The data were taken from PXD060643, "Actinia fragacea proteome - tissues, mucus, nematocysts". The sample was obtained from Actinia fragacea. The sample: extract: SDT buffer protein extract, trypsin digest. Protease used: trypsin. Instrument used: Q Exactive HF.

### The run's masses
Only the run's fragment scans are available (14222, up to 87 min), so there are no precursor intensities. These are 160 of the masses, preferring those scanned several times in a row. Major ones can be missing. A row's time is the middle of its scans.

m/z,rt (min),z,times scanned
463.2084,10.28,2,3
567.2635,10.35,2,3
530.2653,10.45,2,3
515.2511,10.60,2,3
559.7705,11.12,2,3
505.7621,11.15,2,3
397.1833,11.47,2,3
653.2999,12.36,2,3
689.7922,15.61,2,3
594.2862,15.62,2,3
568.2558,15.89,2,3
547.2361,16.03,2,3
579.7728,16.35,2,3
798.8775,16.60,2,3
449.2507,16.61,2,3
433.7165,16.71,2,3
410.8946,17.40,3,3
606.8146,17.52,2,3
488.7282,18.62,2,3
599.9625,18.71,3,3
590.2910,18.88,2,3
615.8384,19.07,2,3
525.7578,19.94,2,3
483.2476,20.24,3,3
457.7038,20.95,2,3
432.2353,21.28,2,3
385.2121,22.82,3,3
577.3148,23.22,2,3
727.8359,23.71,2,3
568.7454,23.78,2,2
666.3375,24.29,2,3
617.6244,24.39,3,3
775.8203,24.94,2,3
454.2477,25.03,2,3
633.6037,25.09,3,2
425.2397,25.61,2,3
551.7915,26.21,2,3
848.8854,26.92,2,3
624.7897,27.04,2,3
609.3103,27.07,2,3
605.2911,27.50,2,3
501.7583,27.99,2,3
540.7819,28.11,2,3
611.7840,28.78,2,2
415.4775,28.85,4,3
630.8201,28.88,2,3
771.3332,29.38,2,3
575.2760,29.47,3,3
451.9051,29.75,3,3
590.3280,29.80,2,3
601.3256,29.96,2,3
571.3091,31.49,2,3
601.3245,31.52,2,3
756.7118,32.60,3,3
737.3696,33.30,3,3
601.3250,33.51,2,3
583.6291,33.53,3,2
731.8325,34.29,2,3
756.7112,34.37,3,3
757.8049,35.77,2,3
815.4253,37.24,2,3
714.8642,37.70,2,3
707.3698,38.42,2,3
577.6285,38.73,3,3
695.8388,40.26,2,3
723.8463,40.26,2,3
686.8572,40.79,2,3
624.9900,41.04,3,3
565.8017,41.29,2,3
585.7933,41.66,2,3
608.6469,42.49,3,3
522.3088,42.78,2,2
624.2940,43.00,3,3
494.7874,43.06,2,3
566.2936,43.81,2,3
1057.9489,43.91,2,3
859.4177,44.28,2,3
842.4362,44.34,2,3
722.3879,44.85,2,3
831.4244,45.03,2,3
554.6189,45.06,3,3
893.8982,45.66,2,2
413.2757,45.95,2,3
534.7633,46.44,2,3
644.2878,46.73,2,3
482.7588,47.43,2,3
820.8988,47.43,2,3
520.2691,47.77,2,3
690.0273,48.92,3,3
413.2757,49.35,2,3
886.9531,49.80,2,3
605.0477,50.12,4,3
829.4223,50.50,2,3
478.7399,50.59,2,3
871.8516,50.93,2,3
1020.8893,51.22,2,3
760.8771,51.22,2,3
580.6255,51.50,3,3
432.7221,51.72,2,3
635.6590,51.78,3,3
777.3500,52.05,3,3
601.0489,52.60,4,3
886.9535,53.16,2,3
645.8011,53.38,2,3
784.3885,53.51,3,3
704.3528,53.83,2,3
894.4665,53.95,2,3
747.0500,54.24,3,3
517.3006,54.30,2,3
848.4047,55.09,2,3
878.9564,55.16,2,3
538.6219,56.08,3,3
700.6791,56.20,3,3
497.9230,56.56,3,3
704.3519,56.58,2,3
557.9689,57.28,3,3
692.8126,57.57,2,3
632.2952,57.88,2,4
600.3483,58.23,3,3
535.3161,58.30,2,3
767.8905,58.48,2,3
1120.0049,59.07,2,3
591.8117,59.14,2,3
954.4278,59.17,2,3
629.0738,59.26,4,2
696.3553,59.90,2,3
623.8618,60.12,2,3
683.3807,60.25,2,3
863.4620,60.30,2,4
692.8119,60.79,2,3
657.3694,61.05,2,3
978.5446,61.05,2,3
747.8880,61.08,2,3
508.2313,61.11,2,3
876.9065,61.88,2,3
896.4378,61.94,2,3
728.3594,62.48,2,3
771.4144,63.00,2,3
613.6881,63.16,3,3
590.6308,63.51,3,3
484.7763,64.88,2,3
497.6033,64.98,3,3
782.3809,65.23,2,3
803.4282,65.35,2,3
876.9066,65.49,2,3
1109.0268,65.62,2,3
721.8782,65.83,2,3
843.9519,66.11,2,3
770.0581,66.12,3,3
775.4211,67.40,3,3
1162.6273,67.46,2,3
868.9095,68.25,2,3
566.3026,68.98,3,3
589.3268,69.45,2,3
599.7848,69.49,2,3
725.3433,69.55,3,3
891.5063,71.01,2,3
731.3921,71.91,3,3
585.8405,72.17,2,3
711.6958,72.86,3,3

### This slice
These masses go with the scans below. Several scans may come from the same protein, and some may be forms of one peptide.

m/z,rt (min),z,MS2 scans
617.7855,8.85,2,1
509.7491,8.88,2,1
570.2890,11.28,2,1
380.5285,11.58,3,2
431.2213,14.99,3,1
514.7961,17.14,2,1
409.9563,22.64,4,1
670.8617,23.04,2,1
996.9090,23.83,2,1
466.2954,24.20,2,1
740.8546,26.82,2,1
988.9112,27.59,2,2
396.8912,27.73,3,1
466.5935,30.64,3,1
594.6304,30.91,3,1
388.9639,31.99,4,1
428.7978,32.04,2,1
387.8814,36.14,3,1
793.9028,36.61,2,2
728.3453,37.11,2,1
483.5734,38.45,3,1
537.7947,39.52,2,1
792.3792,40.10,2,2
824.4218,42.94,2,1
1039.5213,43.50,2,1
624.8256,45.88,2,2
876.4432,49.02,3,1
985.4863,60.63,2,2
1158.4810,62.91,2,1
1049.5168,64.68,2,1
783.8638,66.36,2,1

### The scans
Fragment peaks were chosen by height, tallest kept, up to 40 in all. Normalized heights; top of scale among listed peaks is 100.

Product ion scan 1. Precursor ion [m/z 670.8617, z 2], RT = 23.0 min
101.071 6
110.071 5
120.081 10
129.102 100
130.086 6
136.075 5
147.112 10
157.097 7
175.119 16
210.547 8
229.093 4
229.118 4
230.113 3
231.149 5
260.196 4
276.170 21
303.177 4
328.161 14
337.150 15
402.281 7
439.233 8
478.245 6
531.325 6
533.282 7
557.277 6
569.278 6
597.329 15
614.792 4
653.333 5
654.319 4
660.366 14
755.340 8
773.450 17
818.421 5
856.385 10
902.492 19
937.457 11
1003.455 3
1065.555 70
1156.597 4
Fragment annotation: 147.11 = y1 +K; 402.28 = y3 +VR; 531.33 = y4 +E; 660.37 = y5 +E; 773.45 = y6 +I; 902.49 = y7 +E; 1065.56 = y8 +Y; 533.28 = y8++; 597.33 = y9++ +K; 276.17 = b2 +FK; 439.23 = b3 +Y; 129.10 = y1-H2O; 130.09 = y1-NH3; 229.12 = EV internal; 120.08 = immonium F; 136.08 = immonium Y
ID: FKYEIEEVRK
Reliability: 99%
From: Major antigen-like (LOC116302485, A0A6P8ILG1, Actinia tenebrosa)

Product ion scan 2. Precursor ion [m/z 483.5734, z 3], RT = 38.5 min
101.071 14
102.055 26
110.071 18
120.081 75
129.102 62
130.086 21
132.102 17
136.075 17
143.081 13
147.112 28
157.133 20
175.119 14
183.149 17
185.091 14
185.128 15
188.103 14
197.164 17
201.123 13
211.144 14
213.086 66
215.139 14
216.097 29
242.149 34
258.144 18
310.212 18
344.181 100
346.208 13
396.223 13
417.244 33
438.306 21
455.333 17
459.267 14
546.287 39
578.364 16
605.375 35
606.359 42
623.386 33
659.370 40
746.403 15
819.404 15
Fragment annotation: 147.11 = y1 +K; 346.21 = y3 +AQ; 417.24 = y4 +A; 546.29 = y5 +E; 659.37 = y6 +L; 216.10 = b2 +NT; 129.10 = y1-H2O; 130.09 = y1-NH3; 258.14 = y2-NH3; 188.10 = a2; 101.07 = immonium Q; 102.06 = immonium E
ID: NTNLEAM(ox)LEAAQK
Reliability: 99%
From: Major antigen-like (LOC116302485, A0A6P8ILG1, Actinia tenebrosa)

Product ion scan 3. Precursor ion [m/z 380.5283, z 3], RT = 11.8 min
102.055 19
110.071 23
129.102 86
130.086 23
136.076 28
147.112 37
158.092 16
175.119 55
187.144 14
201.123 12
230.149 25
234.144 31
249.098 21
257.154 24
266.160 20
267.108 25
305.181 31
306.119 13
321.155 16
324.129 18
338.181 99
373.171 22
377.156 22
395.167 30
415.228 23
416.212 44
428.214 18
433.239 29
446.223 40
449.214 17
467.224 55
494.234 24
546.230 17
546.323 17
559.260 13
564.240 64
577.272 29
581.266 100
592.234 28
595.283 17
Fragment annotation: 175.12 = y1 +R; 338.18 = y2 +Y; 467.22 = y3 +E; 581.27 = y4 +N; 230.15 = b2 +TK; 446.22 = b4 +ES; 158.09 = y1-NH3; 321.16 = y2-NH3; 449.21 = y3-H2O; 564.24 = y4-NH3; 428.21 = b4-H2O; 201.12 = SI internal; 102.06 = immonium E; 136.08 = immonium Y
ID: TKESINEYR
Reliability: 99%
From: Major antigen-like (LOC116302485, A0A6P8ILG1, Actinia tenebrosa)

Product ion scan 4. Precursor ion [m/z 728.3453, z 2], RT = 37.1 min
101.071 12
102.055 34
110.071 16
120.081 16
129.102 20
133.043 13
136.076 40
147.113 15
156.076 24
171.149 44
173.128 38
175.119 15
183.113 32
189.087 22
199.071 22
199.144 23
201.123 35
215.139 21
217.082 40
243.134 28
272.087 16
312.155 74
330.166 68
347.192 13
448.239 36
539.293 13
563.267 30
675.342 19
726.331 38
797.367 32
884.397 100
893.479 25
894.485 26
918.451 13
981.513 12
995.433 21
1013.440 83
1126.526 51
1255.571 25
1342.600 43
Fragment annotation: 147.11 = y1 +K; 347.19 = y3 +AE; 448.24 = y4 +T; 563.27 = y5 +D; 726.33 = y6 +Y; 797.37 = y7 +A; 884.40 = y8 +S; 1013.44 = y9 +E; 1126.53 = y10 +L; 1255.57 = y11 +E; 1342.60 = y12 +S; 201.12 = b2 +IS; 330.17 = b3 +E; 129.10 = y1-H2O; 995.43 = y9-H2O; 183.11 = b2-H2O; 312.16 = b3-H2O; 173.13 = a2; 189.09 = SE-CO internal; 199.07 = SE-H2O internal; 215.14 = EL-CO internal; 217.08 = SE internal; 243.13 = EL internal; 102.06 = immonium E; 136.08 = immonium Y
ID: ISELESAYDTAEK
Reliability: 99%
From: Major antigen-like (LOC116302485, A0A6P8ILG1, Actinia tenebrosa)

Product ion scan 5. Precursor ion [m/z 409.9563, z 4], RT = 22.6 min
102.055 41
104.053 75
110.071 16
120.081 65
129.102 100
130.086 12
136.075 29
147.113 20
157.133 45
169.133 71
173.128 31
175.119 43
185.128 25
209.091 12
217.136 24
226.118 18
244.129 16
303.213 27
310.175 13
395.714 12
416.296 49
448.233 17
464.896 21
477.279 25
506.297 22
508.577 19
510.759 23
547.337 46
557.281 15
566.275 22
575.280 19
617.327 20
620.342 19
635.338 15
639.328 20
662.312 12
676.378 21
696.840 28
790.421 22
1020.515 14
Fragment annotation: 175.12 = y1 +R; 303.21 = y2 +K; 416.30 = y3 +L; 547.34 = y4 +M; 676.38 = y5 +E; 790.42 = y6 +N; 395.71 = y6++; 1020.52 = y8 +TE; 510.76 = y8++; 575.28 = y9++ +E; 639.33 = y10++ +K; 696.84 = y11++ +D; 464.90 = y11+++; 508.58 = y12+++ +M; 566.28 = y9-H2O++; 217.14 = a2; 244.13 = DK internal; 102.06 = immonium E; 104.05 = immonium M
ID: LMDKETENEMLKR
Reliability: 99%
From: Major antigen-like (LOC116302485, A0A6P8ILG1, Actinia tenebrosa)

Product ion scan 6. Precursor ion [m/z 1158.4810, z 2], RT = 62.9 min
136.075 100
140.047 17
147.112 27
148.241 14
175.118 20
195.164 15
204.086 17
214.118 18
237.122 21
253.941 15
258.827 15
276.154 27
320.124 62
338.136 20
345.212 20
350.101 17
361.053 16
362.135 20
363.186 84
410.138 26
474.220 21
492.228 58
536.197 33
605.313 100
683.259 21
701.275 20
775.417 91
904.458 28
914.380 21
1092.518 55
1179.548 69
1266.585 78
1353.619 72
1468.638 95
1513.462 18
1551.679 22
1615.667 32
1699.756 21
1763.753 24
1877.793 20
Fragment annotation: 147.11 = y1 +K; 276.15 = y2 +E; 363.19 = y3 +S; 492.23 = y4 +E; 605.31 = y5 +L; 775.42 = y7 +GL; 904.46 = y8 +E; 1092.52 = y10 +GM; 1179.55 = y11 +S; 1266.59 = y12 +S; 1353.62 = y13 +S; 1468.64 = y14 +D; 1615.67 = y15 +M(ox); 338.14 = b3 +SSY; 701.28 = b6 +TDF; 474.22 = y4-H2O; 1551.68 = y15-CH4SO; 320.12 = b3-H2O; 536.20 = b5-H2O; 683.26 = b6-H2O; 350.10 = M(ox)DS internal; 410.14 = DFM(ox) internal; 136.08 = immonium Y
ID: SSYTDFM(ox)DSSSGMEGLLESEK
Reliability: 99%
From: Major antigen-like (LOC116302485, A0A6P8ILG1, Actinia tenebrosa)

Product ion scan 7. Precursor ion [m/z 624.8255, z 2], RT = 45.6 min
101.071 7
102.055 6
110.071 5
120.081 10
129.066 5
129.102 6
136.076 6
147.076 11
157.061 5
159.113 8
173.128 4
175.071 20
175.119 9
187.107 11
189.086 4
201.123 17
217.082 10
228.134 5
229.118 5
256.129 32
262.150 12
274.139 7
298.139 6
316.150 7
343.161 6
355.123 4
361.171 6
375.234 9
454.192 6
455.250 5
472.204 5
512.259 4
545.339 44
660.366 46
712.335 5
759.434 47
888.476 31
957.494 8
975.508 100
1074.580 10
Fragment annotation: 175.12 = y1 +R; 262.15 = y2 +S; 375.23 = y3 +L; 545.34 = y5 +GL; 660.37 = y6 +D; 759.43 = y7 +V; 888.48 = y8 +E; 975.51 = y9 +S; 1074.58 = y10 +V; 175.07 = b2 +SS; 274.14 = b3 +V; 361.17 = b4 +S; 957.49 = y9-H2O; 157.06 = b2-H2O; 256.13 = b3-H2O; 343.16 = b4-H2O; 472.20 = b5-H2O; 147.08 = a2; 159.11 = SV-CO internal; 173.13 = LS-CO internal; 187.11 = SV internal; 189.09 = SE-CO internal; 201.12 = LS internal; 217.08 = SE internal; 229.12 = EV internal; 298.14 = VSE-H2O internal; 316.15 = VSE internal; 102.06 = immonium E
ID: SSVSEVDGLLSR
Reliability: 99%
From: Major antigen-like (LOC116302485, A0A6P8ILG1, Actinia tenebrosa)

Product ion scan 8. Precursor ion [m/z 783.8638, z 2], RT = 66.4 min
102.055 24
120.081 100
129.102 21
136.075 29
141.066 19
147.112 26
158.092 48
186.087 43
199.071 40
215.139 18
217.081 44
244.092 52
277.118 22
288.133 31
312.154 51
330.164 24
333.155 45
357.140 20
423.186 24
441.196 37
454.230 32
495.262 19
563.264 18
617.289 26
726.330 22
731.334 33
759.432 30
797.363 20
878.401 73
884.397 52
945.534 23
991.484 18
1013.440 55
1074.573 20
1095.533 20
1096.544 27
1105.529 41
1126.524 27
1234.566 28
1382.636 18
Against scan 4, the neutral mass is about 111.04 Da heavier. Recurring here: scan 4's y1, y5, y6, y7, y8, y9 and y10. Shifted by that mass: scan 4's b2 to 312.15 (b3 here), b3 to 441.20 (b4 here).
Fragment annotation: 147.11 = y1 +K; 563.26 = y5; 726.33 = y6 +Y; 797.36 = y7 +A; 884.40 = y8 +S; 1013.44 = y9 +E; 1126.52 = y10 +L; 312.15 = b3 +(pyro)-QIS; 441.20 = b4 +E; 129.10 = y1-H2O; 330.16 = y3-NH3; 423.19 = b4-H2O; 102.06 = immonium E; 136.08 = immonium Y
ID: (pyro)-QISELESAYDTAEK
Reliability: 99%
From: Major antigen-like (LOC116302485, A0A6P8ILG1, Actinia tenebrosa)

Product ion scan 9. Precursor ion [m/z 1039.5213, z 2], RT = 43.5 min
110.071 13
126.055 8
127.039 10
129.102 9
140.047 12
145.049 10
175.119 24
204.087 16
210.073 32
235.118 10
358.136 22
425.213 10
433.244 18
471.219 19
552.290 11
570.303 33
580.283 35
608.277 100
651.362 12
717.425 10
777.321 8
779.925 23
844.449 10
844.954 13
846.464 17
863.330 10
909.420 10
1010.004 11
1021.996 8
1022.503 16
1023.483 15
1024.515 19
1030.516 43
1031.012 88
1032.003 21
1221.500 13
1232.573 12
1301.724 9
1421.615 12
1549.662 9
Fragment annotation: 175.12 = y1 +R; 717.43 = y7; 846.46 = y8 +E; 1301.72 = y12; 651.36 = y12++; 779.93 = y14++ +KE; 844.45 = y15++ +E; 777.32 = b7; 1232.57 = b11; 608.28 = b11-NH3++; 1030.52 = precursor-H2O++; 1031.01 = precursor-NH3++; 844.95 = y15++ 13C
ID: SSSEEKEALRDEIASLSAR
Reliability: 90%
From: Major antigen-like (LOC116302485, A0A6P8ILG1, Actinia tenebrosa)

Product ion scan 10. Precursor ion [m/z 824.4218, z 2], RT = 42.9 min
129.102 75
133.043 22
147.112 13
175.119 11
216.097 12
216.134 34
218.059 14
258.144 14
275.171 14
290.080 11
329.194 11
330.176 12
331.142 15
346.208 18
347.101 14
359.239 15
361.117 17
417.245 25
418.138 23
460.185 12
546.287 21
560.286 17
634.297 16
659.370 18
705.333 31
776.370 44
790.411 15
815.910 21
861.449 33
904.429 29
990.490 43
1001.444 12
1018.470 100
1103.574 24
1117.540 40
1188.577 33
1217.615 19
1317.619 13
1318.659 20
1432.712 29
Relative to scan 2, this peptide measures about 199.13 Da heavier. The peaks in common include scan 2's y1, y3, y4, y5 and y6.
Fragment annotation: 147.11 = y1 +K; 275.17 = y2 +Q; 346.21 = y3 +A; 417.25 = y4 +A; 546.29 = y5 +E; 659.37 = y6 +L; 790.41 = y7 +M; 861.45 = y8 +A; 990.49 = y9 +E; 1103.57 = y10 +L; 1217.62 = y11 +N; 1318.66 = y12 +T; 1432.71 = y13 +N; 216.13 = b2 +SK; 330.18 = b3 +N; 129.10 = y1-H2O; 258.14 = y2-NH3; 815.91 = precursor-NH3++
ID: SKNTNLEAMLEAAQK
Reliability: 99%
From: Major antigen-like (LOC116302485, A0A6P8ILG1, Actinia tenebrosa)
Likely also present: IGC(cam)EAVNQAAC(cam)DLAR [z=2] - 175.12 = y1; 331.14 = b3; 359.24 = y3; 460.19 = b4; 634.30 = y5; 705.33 = y6; 776.37 = y7; 904.43 = y8; 1018.47 = y9; 1117.54 = y10; 1188.58 = y11; 1317.62 = y12

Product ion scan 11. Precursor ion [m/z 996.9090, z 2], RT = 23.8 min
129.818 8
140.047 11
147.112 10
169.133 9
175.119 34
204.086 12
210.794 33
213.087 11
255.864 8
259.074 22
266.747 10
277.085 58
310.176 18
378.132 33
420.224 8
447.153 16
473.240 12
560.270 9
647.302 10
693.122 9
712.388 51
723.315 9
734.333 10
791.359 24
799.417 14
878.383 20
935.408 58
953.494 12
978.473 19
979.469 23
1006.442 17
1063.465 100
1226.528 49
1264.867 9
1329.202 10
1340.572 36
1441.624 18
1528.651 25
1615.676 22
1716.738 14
Fragment annotation: 147.11 = y1 +K; 310.18 = y2 +Y; 473.24 = y3 +Y; 560.27 = y4 +S; 647.30 = y5 +S; 734.33 = y6 +S; 791.36 = y7 +G; 878.38 = y8 +S; 935.41 = y9 +G; 1006.44 = y10 +A; 1063.47 = y11 +G; 1226.53 = y12 +Y; 1340.57 = y13 +N; 1441.62 = y14 +T; 1528.65 = y15 +S; 1615.68 = y16 +S; 1716.74 = y17 +T; 277.09 = b2 +M(ox)E; 378.13 = b3 +T; 213.09 = b2-CH4SO; 259.07 = b2-H2O; 447.15 = b4-H2O
ID: M(ox)ETSSTNYGAGSGSSSYYK
Reliability: 99%
From: Major antigen-like (LOC116302485, A0A6P8ILG1, Actinia tenebrosa)

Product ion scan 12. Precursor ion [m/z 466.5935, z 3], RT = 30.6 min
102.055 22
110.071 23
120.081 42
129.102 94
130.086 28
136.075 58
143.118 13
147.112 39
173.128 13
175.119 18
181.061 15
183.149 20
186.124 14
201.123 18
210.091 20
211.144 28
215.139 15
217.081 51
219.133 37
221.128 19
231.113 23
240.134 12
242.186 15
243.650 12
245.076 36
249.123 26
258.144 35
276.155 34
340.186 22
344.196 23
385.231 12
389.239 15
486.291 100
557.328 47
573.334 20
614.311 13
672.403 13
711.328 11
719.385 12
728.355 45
Fragment annotation: 147.11 = y1 +K; 276.16 = y2 +E; 389.24 = y3 +L; 486.29 = y4 +P; 243.65 = y4++; 557.33 = y5 +A; 245.08 = b2 +DE; 614.31 = b5 +LKQ; 728.36 = b6 +N; 129.10 = y1-H2O; 130.09 = y1-NH3; 258.14 = y2-H2O; 711.33 = b6-NH3; 217.08 = a2; 183.15 = PL-CO internal; 211.14 = PL internal; 242.19 = LK internal; 340.19 = PLE internal; 102.06 = immonium E
ID: DELKQNIAPLEK
Reliability: 99%
From: Major antigen-like (LOC116302485, A0A6P8ILG1, Actinia tenebrosa)

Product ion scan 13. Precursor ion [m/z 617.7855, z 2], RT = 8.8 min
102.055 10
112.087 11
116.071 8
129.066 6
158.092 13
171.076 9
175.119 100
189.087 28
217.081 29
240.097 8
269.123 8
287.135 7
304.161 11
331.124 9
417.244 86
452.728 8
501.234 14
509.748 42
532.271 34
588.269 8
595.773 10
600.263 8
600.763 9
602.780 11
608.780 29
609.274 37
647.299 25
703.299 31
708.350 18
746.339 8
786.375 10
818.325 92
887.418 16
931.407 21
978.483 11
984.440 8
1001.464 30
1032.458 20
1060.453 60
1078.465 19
Fragment annotation: 175.12 = y1 +R; 304.16 = y2 +E; 417.24 = y3 +L; 532.27 = y4 +D; 647.30 = y5 +D; 452.73 = y7++ +TR; 509.75 = y8++ +N; 217.08 = b2 +SE; 331.12 = b3 +N; 588.27 = b5 +TR; 703.30 = b6 +D; 818.33 = b7 +D; 931.41 = b8 +L; 1060.45 = b9 +E; 158.09 = y1-NH3; 287.14 = y2-NH3; 786.38 = y6-NH3; 887.42 = y7-NH3; 1001.46 = y8-NH3; 501.23 = y8-NH3++; 189.09 = a2; 1032.46 = a9; 608.78 = precursor-H2O++; 609.27 = precursor-NH3++; 102.06 = immonium E; 112.09 = immonium R-NH3
ID: SENTRDDLER
Reliability: 99%
From: Major antigen-like (LOC116302485, A0A6P8ILG1, Actinia tenebrosa)

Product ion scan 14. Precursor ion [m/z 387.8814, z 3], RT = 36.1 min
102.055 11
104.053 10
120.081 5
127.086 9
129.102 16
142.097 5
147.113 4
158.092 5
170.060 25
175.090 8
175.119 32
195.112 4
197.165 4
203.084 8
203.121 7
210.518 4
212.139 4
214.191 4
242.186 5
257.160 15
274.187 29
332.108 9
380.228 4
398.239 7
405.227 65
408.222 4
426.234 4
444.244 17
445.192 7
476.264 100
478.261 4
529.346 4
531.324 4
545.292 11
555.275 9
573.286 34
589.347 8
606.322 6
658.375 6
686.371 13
Fragment annotation: 175.12 = y1 +R; 274.19 = y2 +V; 405.23 = y3 +M; 476.26 = y4 +A; 589.35 = y5 +L; 242.19 = b2 +KL; 444.24 = b4 +SD; 573.29 = b5 +E; 686.37 = b6 +L; 158.09 = y1-NH3; 257.16 = y2-NH3; 426.23 = b4-H2O; 555.28 = b5-H2O; 214.19 = a2; 545.29 = a5; 658.38 = a6; 175.09 = AM-CO internal; 203.08 = AM internal; 332.11 = SDE internal; 445.19 = LSDE internal; 102.06 = immonium E; 104.05 = immonium M
ID: KLSDELAMVR
Reliability: 99%
From: Major antigen-like (LOC116302485, A0A6P8ILG1, Actinia tenebrosa)

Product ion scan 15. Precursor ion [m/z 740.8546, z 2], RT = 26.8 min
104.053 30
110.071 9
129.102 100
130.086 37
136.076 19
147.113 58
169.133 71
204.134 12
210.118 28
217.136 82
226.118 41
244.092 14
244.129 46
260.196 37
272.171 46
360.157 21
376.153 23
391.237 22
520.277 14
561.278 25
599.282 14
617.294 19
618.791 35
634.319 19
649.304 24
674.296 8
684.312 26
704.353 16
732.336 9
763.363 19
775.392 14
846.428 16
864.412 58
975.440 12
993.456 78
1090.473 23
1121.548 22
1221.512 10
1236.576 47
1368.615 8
Compared with scan 5, this peptide measures about 156.10 Da lighter. Shifted by that mass: scan 5's y2 to 147.11 (y1 here), y3 to 260.20 (y2 here), y4 to 391.24 (y3 here), y5 to 520.28 (y4 here), y6 to 634.32 (y5 here).
Fragment annotation: 147.11 = y1 +K; 260.20 = y2 +L; 391.24 = y3 +M; 520.28 = y4 +E; 634.32 = y5 +N; 763.36 = y6 +E; 864.41 = y7 +T; 993.46 = y8 +E; 1121.55 = y9 +K; 561.28 = y9++; 1236.58 = y10 +D; 618.79 = y10++; 684.31 = y11++ +M; 360.16 = b3 +LMD; 617.29 = b5 +KE; 1090.47 = b9; 1221.51 = b10 +M; 129.10 = y1-H2O; 130.09 = y1-NH3; 975.44 = y8-H2O; 599.28 = b5-H2O; 217.14 = a2; 732.34 = precursor-NH3++; 244.09 = EN internal; 244.13 = DK internal; 104.05 = immonium M
ID: LMDKETENEMLK
Reliability: 99%
From: Major antigen-like (LOC116302485, A0A6P8ILG1, Actinia tenebrosa)

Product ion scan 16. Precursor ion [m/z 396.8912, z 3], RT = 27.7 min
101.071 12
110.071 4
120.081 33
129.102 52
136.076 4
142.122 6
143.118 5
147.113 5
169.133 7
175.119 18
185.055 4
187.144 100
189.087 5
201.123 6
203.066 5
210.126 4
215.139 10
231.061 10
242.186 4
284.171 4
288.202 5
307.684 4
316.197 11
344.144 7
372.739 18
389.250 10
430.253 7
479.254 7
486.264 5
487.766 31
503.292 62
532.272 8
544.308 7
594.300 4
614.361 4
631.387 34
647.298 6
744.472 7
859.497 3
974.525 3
Fragment annotation: 175.12 = y1 +R; 288.20 = y2 +I; 389.25 = y3 +T; 503.29 = y4 +N; 631.39 = y5 +K; 316.20 = y5++; 744.47 = y6 +L; 372.74 = y6++; 859.50 = y7 +D; 430.25 = y7++; 974.53 = y8 +D; 487.77 = y8++; 544.31 = y9++ +I; 215.14 = b2 +TI; 486.26 = y4-NH3; 614.36 = y5-NH3; 307.68 = y5-NH3++; 479.25 = y8-NH3++; 187.14 = a2; 203.07 = DD-CO internal; 231.06 = DD internal; 242.19 = LK internal; 344.14 = IDD internal
ID: TIDDLKNTIR
Reliability: 99%
From: Major antigen-like (LOC116302485, A0A6P8ILG1, Actinia tenebrosa)

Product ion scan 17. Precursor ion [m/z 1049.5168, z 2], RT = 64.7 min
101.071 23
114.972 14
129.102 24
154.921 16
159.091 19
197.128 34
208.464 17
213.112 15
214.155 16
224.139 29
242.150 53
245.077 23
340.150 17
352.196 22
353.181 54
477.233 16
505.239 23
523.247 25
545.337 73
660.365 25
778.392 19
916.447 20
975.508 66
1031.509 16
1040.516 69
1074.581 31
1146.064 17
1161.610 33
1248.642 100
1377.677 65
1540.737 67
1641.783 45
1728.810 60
Compared with scan 7, the neutral mass is about 849.38 Da heavier. The peaks in common include that scan's y5, y6, y9 and y10.
Fragment annotation: 545.34 = y5; 660.37 = y6 +D; 975.51 = y9 +SEV; 1074.58 = y10 +V; 1161.61 = y11 +S; 1248.64 = y12 +S; 1377.68 = y13 +E; 1540.74 = y14 +Y; 1641.78 = y15 +T; 1728.81 = y16 +S; 242.15 = b2 +QL; 224.14 = b2-H2O; 352.20 = b3-H2O; 353.18 = b3-NH3; 101.07 = a1; 214.16 = a2; 1040.52 = precursor-H2O++
ID: QLQSTYESSVSEVDGLLSR
Reliability: 99%
From: Major antigen-like (LOC116302485, A0A6P8ILG1, Actinia tenebrosa)

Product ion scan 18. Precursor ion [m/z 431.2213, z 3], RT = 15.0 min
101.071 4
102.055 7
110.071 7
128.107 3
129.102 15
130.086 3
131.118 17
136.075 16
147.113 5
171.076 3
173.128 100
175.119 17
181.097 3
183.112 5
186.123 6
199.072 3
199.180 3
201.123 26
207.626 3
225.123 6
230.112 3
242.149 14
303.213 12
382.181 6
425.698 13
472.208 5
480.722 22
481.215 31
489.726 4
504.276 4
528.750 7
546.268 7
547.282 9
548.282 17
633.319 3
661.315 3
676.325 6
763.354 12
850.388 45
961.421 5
Fragment annotation: 175.12 = y1 +R; 303.21 = y2 +K; 547.28 = y4 +DE; 676.33 = y5 +E; 763.35 = y6 +S; 382.18 = y6++; 850.39 = y7 +S; 425.70 = y7++; 489.73 = y8++ +Q; 546.27 = y9++ +L; 201.12 = b2 +SL; 207.63 = y3-H2O++; 961.42 = y8-NH3; 480.72 = y8-H2O++; 481.22 = y8-NH3++; 183.11 = b2-H2O; 173.13 = a2; 242.15 = LQ internal; 101.07 = immonium Q; 102.06 = immonium E
ID: SLLQSSEDEKR
Reliability: 99%
From: Major antigen-like (LOC116302485, A0A6P8ILG1, Actinia tenebrosa)

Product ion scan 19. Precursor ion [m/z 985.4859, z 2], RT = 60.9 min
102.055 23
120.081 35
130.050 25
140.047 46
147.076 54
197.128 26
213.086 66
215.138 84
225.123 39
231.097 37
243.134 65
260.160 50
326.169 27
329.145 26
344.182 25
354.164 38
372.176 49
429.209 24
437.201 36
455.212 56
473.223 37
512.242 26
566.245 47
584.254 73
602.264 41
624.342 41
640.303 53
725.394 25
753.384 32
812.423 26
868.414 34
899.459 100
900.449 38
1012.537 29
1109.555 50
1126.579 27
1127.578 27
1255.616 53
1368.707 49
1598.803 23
Fragment annotation: 147.08 = y1 +Q; 260.16 = y2 +L; 624.34 = y5 +HVQ; 725.39 = y6 +T; 812.42 = y7 +S; 899.46 = y8 +S; 1012.54 = y9 +I; 1126.58 = y10 +N; 1255.62 = y11 +E; 1368.71 = y12 +I; 1598.80 = y14 +TE; 243.13 = b2 +EL; 372.18 = b3 +E; 473.22 = b4 +T; 602.26 = b5 +E; 130.05 = y1-NH3; 1109.56 = y10-NH3; 225.12 = b2-H2O; 354.16 = b3-H2O; 455.21 = b4-H2O; 584.25 = b5-H2O; 102.06 = a1; 215.14 = a2; 344.18 = a3; 213.09 = ET-H2O internal; 231.10 = ET internal; 1127.58 = y10 13C
ID: ELETEIENISSTHVQLQ
Reliability: 99%
From: Major antigen-like (LOC116302485, A0A6P8ILG1, Actinia tenebrosa)

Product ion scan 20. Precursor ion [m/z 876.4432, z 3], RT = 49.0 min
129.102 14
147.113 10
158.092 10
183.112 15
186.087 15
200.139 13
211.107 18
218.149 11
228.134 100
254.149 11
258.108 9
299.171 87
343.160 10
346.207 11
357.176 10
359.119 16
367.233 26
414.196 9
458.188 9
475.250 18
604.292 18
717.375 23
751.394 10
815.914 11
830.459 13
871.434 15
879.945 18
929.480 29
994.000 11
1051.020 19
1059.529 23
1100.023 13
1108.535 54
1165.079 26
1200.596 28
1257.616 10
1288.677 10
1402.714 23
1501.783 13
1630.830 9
Fragment annotation: 147.11 = y1 +K; 218.15 = y2 +A; 346.21 = y3 +Q; 475.25 = y4 +E; 604.29 = y5 +E; 717.38 = y6 +L; 830.46 = y7 +I; 1059.53 = y9 +ND; 1288.68 = y11 +TK; 1402.71 = y12 +N; 1501.78 = y13 +V; 751.39 = y13++; 1630.83 = y14 +E; 815.91 = y14++; 879.95 = y15++ +Q; 929.48 = y16++ +V; 994.00 = y17++ +E; 1051.02 = y18++ +N; 1108.54 = y19++ +D; 1165.08 = y20++ +L; 1200.60 = y21++ +A; 1257.62 = y22++ +N; 228.13 = b2 +IN; 299.17 = b3 +A; 129.10 = y1-H2O; 871.43 = y15-NH3++; 1100.02 = y19-NH3++; 211.11 = b2-NH3; 200.14 = a2; 158.09 = NA-CO internal; 186.09 = NA internal; 258.11 = QE internal; 343.16 = LDN internal; 357.18 = EVQ internal; 359.12 = DNE internal; 414.20 = NALD internal; 458.19 = DNEV internal
ID: INALDNEVQEVNTKNDILEEQAK
Reliability: 99%
From: Major antigen-like (LOC116302485, A0A6P8ILG1, Actinia tenebrosa)

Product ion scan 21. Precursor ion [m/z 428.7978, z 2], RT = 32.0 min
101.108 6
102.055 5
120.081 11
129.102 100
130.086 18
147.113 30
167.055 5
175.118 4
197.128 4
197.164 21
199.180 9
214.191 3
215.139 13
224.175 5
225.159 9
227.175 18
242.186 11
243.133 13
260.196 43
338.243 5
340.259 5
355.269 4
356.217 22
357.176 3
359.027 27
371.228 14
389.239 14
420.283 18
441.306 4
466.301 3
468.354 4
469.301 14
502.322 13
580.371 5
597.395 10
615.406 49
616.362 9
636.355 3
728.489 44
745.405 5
Fragment annotation: 147.11 = y1 +K; 260.20 = y2 +L; 389.24 = y3 +E; 502.32 = y4 +I; 615.41 = y5 +L; 728.49 = y6 +L; 242.19 = b2 +KL; 355.27 = b3 +L; 468.35 = b4 +I; 597.40 = b5 +E; 129.10 = y1-H2O; 130.09 = y1-NH3; 371.23 = y3-H2O; 224.18 = b2-H2O; 225.16 = b2-NH3; 338.24 = b3-NH3; 580.37 = b5-NH3; 101.11 = a1; 214.19 = a2; 420.28 = precursor-NH3++; 199.18 = LL-CO internal; 215.14 = IE-CO internal; 227.18 = LL internal; 243.13 = IE internal; 340.26 = LLI internal; 356.22 = LIE internal; 469.30 = LLIE internal; 102.06 = immonium E
ID: KLLIELK
Reliability: 98%
From: Major antigen-like (LOC116302485, A0A6P8ILG1, Actinia tenebrosa)

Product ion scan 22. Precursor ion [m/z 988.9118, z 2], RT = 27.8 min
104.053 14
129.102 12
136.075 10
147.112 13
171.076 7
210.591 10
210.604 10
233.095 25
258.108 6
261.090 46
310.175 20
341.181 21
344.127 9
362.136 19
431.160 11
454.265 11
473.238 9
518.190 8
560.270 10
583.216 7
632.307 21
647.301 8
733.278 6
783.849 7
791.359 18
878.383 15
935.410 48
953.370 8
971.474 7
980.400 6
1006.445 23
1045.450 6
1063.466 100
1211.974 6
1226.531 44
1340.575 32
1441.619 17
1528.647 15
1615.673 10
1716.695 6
Relative to scan 11, the neutral mass is about 15.99 Da lighter. Shared peaks include that scan's y9, y10, y11, y12, y13, y14, y15 and y16. Shifted by that mass: scan 11's b2 to 261.09, b3 to 362.14.
Fragment annotation: 147.11 = y1 +K; 310.18 = y2 +Y; 473.24 = y3 +Y; 560.27 = y4 +S; 647.30 = y5 +S; 791.36 = y7 +GS; 878.38 = y8 +S; 935.41 = y9 +G; 1006.45 = y10 +A; 1063.47 = y11 +G; 1226.53 = y12 +Y; 1340.58 = y13 +N; 1441.62 = y14 +T; 1528.65 = y15 +S; 1615.67 = y16 +S; 261.09 = b2 +ME; 362.14 = b3 +T; 129.10 = y1-H2O; 1045.45 = y11-H2O; 344.13 = b3-H2O; 431.16 = b4-H2O; 518.19 = b5-H2O; 733.28 = b7-H2O; 953.37 = b9-H2O; 233.10 = a2; 980.40 = precursor-NH3++; 104.05 = immonium M; 136.08 = immonium Y
ID: METSSTNYGAGSGSSSYYK
Reliability: 99%
From: Major antigen-like (LOC116302485, A0A6P8ILG1, Actinia tenebrosa)

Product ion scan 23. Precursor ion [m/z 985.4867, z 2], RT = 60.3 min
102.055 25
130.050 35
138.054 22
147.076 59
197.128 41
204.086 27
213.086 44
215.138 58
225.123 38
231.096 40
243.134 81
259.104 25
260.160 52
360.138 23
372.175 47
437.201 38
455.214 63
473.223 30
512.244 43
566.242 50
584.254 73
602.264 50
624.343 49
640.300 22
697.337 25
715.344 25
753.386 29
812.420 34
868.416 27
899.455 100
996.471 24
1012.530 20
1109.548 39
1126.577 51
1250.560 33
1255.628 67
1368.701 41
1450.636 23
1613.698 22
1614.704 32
The same precursor as scan 19. Recurring here: scan 19's y2, y5, y7, y8, y9, y10, y11 and y12.
Fragment annotation: 147.08 = y1 +Q; 260.16 = y2 +L; 624.34 = y5 +HVQ; 812.42 = y7 +ST; 899.46 = y8 +S; 1012.53 = y9 +I; 1126.58 = y10 +N; 1255.63 = y11 +E; 1368.70 = y12 +I; 243.13 = b2 +EL; 372.18 = b3 +E; 473.22 = b4 +T; 602.26 = b5 +E; 715.34 = b6 +I; 130.05 = y1-NH3; 1109.55 = y10-NH3; 225.12 = b2-H2O; 455.21 = b4-H2O; 584.25 = b5-H2O; 697.34 = b6-H2O; 102.06 = a1; 215.14 = a2; 213.09 = ET-H2O internal; 231.10 = ET internal; 360.14 = ETE internal
ID: ELETEIENISSTHVQLQ
Reliability: 99%
From: Major antigen-like (LOC116302485, A0A6P8ILG1, Actinia tenebrosa)

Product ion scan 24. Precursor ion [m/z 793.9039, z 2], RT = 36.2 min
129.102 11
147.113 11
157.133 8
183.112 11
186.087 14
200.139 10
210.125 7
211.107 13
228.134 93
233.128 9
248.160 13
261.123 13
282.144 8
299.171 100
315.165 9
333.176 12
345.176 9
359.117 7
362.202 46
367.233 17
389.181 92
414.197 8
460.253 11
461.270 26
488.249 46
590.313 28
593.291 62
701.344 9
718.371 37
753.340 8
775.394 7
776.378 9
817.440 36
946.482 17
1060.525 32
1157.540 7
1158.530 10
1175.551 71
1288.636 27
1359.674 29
Against scan 20, the neutral mass is about 1040.51 Da lighter. Recurring here: that scan's b2, b3 and y1. Moved by the same mass: that scan's y11 to 248.16 (y2 here), y12 to 362.20 (y3 here), y13 to 461.27 (y4 here), y14 to 590.31 (y5 here).
Fragment annotation: 147.11 = y1 +K; 248.16 = y2 +T; 362.20 = y3 +N; 461.27 = y4 +V; 590.31 = y5 +E; 718.37 = y6 +Q; 817.44 = y7 +V; 946.48 = y8 +E; 1060.53 = y9 +N; 1175.55 = y10 +D; 1288.64 = y11 +L; 1359.67 = y12 +A; 228.13 = b2 +IN; 299.17 = b3 +A; 129.10 = y1-H2O; 345.18 = y3-NH3; 701.34 = y6-NH3; 1157.54 = y10-H2O; 1158.53 = y10-NH3; 210.13 = b2-H2O; 211.11 = b2-NH3; 282.14 = b3-NH3; 753.34 = b7-NH3; 200.14 = a2; 186.09 = NA internal; 315.17 = VNT internal; 359.12 = DNE internal; 414.20 = NALD internal
ID: INALDNEVQEVNTK
Reliability: 99%
From: Major antigen-like (LOC116302485, A0A6P8ILG1, Actinia tenebrosa)

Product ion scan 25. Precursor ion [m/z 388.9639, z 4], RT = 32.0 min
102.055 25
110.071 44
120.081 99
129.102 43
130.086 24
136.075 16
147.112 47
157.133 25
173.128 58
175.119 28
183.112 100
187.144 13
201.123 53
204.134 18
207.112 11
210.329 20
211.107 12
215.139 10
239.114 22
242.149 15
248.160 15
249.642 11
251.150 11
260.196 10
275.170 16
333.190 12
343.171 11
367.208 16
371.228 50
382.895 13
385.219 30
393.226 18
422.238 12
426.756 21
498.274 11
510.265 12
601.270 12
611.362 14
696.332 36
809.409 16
Fragment annotation: 147.11 = y1 +K; 248.16 = y2 +T; 385.22 = y3 +H; 129.10 = y1-H2O; 130.09 = y1-NH3; 367.21 = y3-H2O; 211.11 = b2-H2O; 809.41 = b7-H2O; 102.06 = a1; 201.12 = a2; 343.17 = RAD internal; 110.07 = immonium H
ID: EVEELRADLIHTK
Reliability: 90%
From: Major antigen-like (LOC116302485, A0A6P8ILG1, Actinia tenebrosa)

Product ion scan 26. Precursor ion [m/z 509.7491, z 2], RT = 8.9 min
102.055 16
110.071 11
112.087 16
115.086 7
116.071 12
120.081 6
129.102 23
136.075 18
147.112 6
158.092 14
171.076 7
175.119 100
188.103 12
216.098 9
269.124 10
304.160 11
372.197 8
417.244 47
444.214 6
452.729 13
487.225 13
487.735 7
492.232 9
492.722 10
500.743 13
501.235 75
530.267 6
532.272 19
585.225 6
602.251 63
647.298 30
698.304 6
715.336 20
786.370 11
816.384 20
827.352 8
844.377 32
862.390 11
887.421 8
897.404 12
Relative to scan 13, this peptide measures about 216.07 Da lighter. Shared peaks include scan 13's y1, y2, y3, y4, y5 and y7++. Shifted by that mass: that scan's b5 to 372.20 (b3 here), b6 to 487.23 (b4 here), b7 to 602.25 (b5 here), b8 to 715.34 (b6 here), b9 to 844.38 (b7 here).
Fragment annotation: 175.12 = y1 +R; 304.16 = y2 +E; 417.24 = y3 +L; 532.27 = y4 +D; 647.30 = y5 +D; 452.73 = y7++ +TR; 216.10 = b2 +NT; 372.20 = b3 +R; 487.23 = b4 +D; 602.25 = b5 +D; 715.34 = b6 +L; 844.38 = b7 +E; 158.09 = y1-NH3; 786.37 = y6-NH3; 887.42 = y7-NH3; 444.21 = y7-NH3++; 585.23 = b5-NH3; 698.30 = b6-NH3; 827.35 = b7-NH3; 188.10 = a2; 816.38 = a7; 500.74 = precursor-H2O++; 501.24 = precursor-NH3++; 102.06 = immonium E; 112.09 = immonium R-NH3
ID: NTRDDLER
Reliability: 99%
From: Major antigen-like (LOC116302485, A0A6P8ILG1, Actinia tenebrosa)

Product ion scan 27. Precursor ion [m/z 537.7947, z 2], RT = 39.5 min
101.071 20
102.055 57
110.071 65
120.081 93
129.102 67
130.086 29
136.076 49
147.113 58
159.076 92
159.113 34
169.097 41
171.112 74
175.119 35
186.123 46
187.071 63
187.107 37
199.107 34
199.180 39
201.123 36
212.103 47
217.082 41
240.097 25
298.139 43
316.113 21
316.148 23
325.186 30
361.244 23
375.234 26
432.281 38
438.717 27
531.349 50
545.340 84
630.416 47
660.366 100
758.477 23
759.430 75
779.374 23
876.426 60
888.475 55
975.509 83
Against scan 7, this peptide measures about 174.06 Da lighter. The peaks in common include that scan's y1, y3, y5, y6, y7, y8 and y9. Moved by the same mass: that scan's b4 to 187.11 (b2 here).
Fragment annotation: 175.12 = y1 +R; 375.23 = y3 +LS; 545.34 = y5 +GL; 660.37 = y6 +D; 759.43 = y7 +V; 888.48 = y8 +E; 975.51 = y9 +S; 187.11 = b2 +VS; 316.15 = b3 +E; 169.10 = b2-H2O; 298.14 = b3-H2O; 159.11 = a2; 102.06 = immonium E
ID: VSEVDGLLSR
Reliability: 99%
From: Major antigen-like (LOC116302485, A0A6P8ILG1, Actinia tenebrosa)

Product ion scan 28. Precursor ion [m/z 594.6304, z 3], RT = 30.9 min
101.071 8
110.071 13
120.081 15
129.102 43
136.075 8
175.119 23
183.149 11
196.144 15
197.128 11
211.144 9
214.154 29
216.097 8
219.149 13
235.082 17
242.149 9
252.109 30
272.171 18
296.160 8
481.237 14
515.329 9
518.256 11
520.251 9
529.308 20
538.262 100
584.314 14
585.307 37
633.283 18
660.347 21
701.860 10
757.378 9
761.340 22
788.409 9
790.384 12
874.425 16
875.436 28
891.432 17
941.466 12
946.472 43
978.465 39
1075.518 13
Fragment annotation: 175.12 = y1 +R; 518.26 = y4 +EVD; 633.28 = y5 +D; 761.34 = y6 +Q; 874.43 = y7 +L; 701.86 = y12++; 252.11 = b2 +NH; 757.38 = y13-NH3++; 235.08 = b2-NH3; 891.43 = b8-NH3; 101.07 = immonium Q; 110.07 = immonium H
ID: NHQSVVDKLQDEVDR
Reliability: 99%
From: Major antigen-like (LOC116302485, A0A6P8ILG1, Actinia tenebrosa)

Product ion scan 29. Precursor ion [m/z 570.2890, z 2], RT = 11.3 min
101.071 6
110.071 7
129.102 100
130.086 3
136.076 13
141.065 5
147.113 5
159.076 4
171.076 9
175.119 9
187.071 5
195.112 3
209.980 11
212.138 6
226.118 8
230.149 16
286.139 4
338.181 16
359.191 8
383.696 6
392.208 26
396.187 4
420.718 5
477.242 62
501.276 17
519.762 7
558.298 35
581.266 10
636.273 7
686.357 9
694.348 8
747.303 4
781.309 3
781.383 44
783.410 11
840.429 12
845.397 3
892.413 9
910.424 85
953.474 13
Same neutral mass as scan 3, at another charge. Shared peaks include that scan's b2, y1, y2 and y4.
Fragment annotation: 175.12 = y1 +R; 338.18 = y2 +Y; 581.27 = y4 +NE; 694.35 = y5 +I; 781.38 = y6 +S; 910.42 = y7 +E; 519.76 = y8++ +K; 230.15 = b2 +TK; 359.19 = b3 +E; 892.41 = y7-H2O; 212.14 = b2-H2O; 136.08 = immonium Y
ID: TKESINEYR
Reliability: 99%
From: Major antigen-like (LOC116302485, A0A6P8ILG1, Actinia tenebrosa)

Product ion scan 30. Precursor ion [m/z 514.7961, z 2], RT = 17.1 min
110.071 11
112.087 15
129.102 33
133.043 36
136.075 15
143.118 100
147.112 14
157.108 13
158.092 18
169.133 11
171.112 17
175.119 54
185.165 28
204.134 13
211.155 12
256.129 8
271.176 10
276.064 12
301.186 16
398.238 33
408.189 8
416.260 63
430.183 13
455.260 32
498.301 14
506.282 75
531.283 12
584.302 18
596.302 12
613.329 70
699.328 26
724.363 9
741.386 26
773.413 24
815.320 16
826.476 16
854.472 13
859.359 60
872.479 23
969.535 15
Fragment annotation: 175.12 = y1 +R; 416.26 = y3 +QL; 531.28 = y4 +D; 773.41 = y6 +LE; 872.48 = y7 +V; 498.30 = b4; 613.33 = b5 +D; 741.39 = b6 +Q; 854.47 = b7 +L; 157.11 = y1-H2O; 158.09 = y1-NH3; 271.18 = y2-NH3; 596.30 = b5-NH3; 724.36 = b6-NH3; 826.48 = a7; 506.28 = precursor-NH3++; 112.09 = immonium R-NH3
ID: RVLEDQLR
Reliability: 99%
From: Major antigen-like (LOC116302485, A0A6P8ILG1, Actinia tenebrosa)

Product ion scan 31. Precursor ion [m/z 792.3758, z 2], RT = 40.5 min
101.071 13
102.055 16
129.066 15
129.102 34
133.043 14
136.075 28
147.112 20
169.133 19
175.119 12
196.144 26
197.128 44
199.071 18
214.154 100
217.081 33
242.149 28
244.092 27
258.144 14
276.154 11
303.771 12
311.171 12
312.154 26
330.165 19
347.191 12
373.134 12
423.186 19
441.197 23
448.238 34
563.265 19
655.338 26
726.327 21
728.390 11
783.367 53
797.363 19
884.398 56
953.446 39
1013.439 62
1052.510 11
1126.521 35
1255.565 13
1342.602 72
Against scan 8, this peptide measures about 17.02 Da heavier. Shared peaks include that scan's y1, y5, y6, y7, y8, y9 and y10.
Fragment annotation: 147.11 = y1 +K; 276.15 = y2 +E; 347.19 = y3 +A; 448.24 = y4 +T; 563.27 = y5 +D; 726.33 = y6 +Y; 797.36 = y7 +A; 884.40 = y8 +S; 1013.44 = y9 +E; 1126.52 = y10 +L; 1255.57 = y11 +E; 1342.60 = y12 +S; 242.15 = b2 +QI; 129.10 = y1-H2O; 258.14 = y2-H2O; 330.17 = y3-NH3; 311.17 = b3-H2O; 312.15 = b3-NH3; 441.20 = b4-NH3; 101.07 = a1; 214.15 = a2; 783.37 = precursor-H2O++; 199.07 = SE-H2O internal; 217.08 = SE internal; 102.06 = immonium E; 136.08 = immonium Y
ID: QISELESAYDTAEK
Reliability: 99%
From: Major antigen-like (LOC116302485, A0A6P8ILG1, Actinia tenebrosa)

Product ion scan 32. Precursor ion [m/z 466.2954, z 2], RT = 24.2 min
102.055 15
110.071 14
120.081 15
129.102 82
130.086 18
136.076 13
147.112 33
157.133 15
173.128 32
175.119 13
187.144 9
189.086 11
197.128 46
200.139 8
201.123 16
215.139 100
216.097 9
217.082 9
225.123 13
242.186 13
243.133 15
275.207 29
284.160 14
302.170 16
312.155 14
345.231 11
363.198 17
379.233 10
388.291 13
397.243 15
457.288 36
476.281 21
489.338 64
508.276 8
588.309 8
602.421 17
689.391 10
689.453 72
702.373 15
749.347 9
Fragment annotation: 147.11 = y1 +K; 275.21 = y2 +K; 388.29 = y3 +L; 489.34 = y4 +T; 602.42 = y5 +I; 689.45 = y6 +S; 345.23 = y6++; 243.13 = b2 +EL; 129.10 = y1-H2O; 130.09 = y1-NH3; 225.12 = b2-H2O; 312.16 = b3-H2O; 102.06 = a1; 215.14 = a2; 302.17 = a3; 457.29 = precursor-H2O++; 173.13 = LS-CO internal; 201.12 = LS internal; 242.19 = LK internal
ID: ELSITLKK
Reliability: 99%
From: Major antigen-like (LOC116302485, A0A6P8ILG1, Actinia tenebrosa)

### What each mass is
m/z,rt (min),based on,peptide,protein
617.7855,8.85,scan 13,SENTRDDLER,Major antigen-like (A0A6P8ILG1)
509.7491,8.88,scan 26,NTRDDLER,Major antigen-like (A0A6P8ILG1)
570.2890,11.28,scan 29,TKESINEYR,Major antigen-like (A0A6P8ILG1)
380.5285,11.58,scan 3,TKESINEYR,Major antigen-like (A0A6P8ILG1)
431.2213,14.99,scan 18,SLLQSSEDEKR,Major antigen-like (A0A6P8ILG1)
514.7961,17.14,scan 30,RVLEDQLR,Major antigen-like (A0A6P8ILG1)
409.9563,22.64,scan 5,LMDKETENEMLKR,Major antigen-like (A0A6P8ILG1)
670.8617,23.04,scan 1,FKYEIEEVRK,Major antigen-like (A0A6P8ILG1)
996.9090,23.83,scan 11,M(ox)ETSSTNYGAGSGSSSYYK,Major antigen-like (A0A6P8ILG1)
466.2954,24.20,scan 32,ELSITLKK,Major antigen-like (A0A6P8ILG1)
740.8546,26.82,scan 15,LMDKETENEMLK,Major antigen-like (A0A6P8ILG1)
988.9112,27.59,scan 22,METSSTNYGAGSGSSSYYK,Major antigen-like (A0A6P8ILG1)
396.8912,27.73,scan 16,TIDDLKNTIR,Major antigen-like (A0A6P8ILG1)
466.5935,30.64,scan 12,DELKQNIAPLEK,Major antigen-like (A0A6P8ILG1)
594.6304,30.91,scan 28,NHQSVVDKLQDEVDR,Major antigen-like (A0A6P8ILG1)
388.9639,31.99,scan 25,EVEELRADLIHTK,Major antigen-like (A0A6P8ILG1)
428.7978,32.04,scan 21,KLLIELK,Major antigen-like (A0A6P8ILG1)
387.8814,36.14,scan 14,KLSDELAMVR,Major antigen-like (A0A6P8ILG1)
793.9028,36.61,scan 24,INALDNEVQEVNTK,Major antigen-like (A0A6P8ILG1)
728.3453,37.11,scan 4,ISELESAYDTAEK,Major antigen-like (A0A6P8ILG1)
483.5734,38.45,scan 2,NTNLEAM(ox)LEAAQK,Major antigen-like (A0A6P8ILG1)
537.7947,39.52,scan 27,VSEVDGLLSR,Major antigen-like (A0A6P8ILG1)
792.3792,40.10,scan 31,QISELESAYDTAEK,Major antigen-like (A0A6P8ILG1)
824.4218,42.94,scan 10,SKNTNLEAMLEAAQK,Major antigen-like (A0A6P8ILG1)
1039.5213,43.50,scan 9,SSSEEKEALRDEIASLSAR,Major antigen-like (A0A6P8ILG1)
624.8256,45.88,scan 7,SSVSEVDGLLSR,Major antigen-like (A0A6P8ILG1)
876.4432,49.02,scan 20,INALDNEVQEVNTKNDILEEQAK,Major antigen-like (A0A6P8ILG1)
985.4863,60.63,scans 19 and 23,ELETEIENISSTHVQLQ,Major antigen-like (A0A6P8ILG1)
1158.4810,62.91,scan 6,SSYTDFM(ox)DSSSGMEGLLESEK,Major antigen-like (A0A6P8ILG1)
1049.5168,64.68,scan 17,QLQSTYESSVSEVDGLLSR,Major antigen-like (A0A6P8ILG1)
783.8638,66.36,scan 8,(pyro)-QISELESAYDTAEK,Major antigen-like (A0A6P8ILG1)

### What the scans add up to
- Scans 1, 2, 3, 4, 5, 6, 7, 8, 9, 10, 11, 12, 13, 14, 15, 16, 17, 18, 19, 20, 21, 22, 23, 24, 25, 26, 27, 28, 29, 30, 31 and 32: 28 peptides of Major antigen-like (LOC116302485, A0A6P8ILG1, Actinia tenebrosa). These scans cover residues 15-33, 72-81, 102-109, 117-126, 129-141, 206-224, 281-289, 382-389, 420-452, 475-486, 498-507, 514-528, 578-587, 593-615, 655-668, 707-721, 760-790 and 829-849 of its 2835 residues.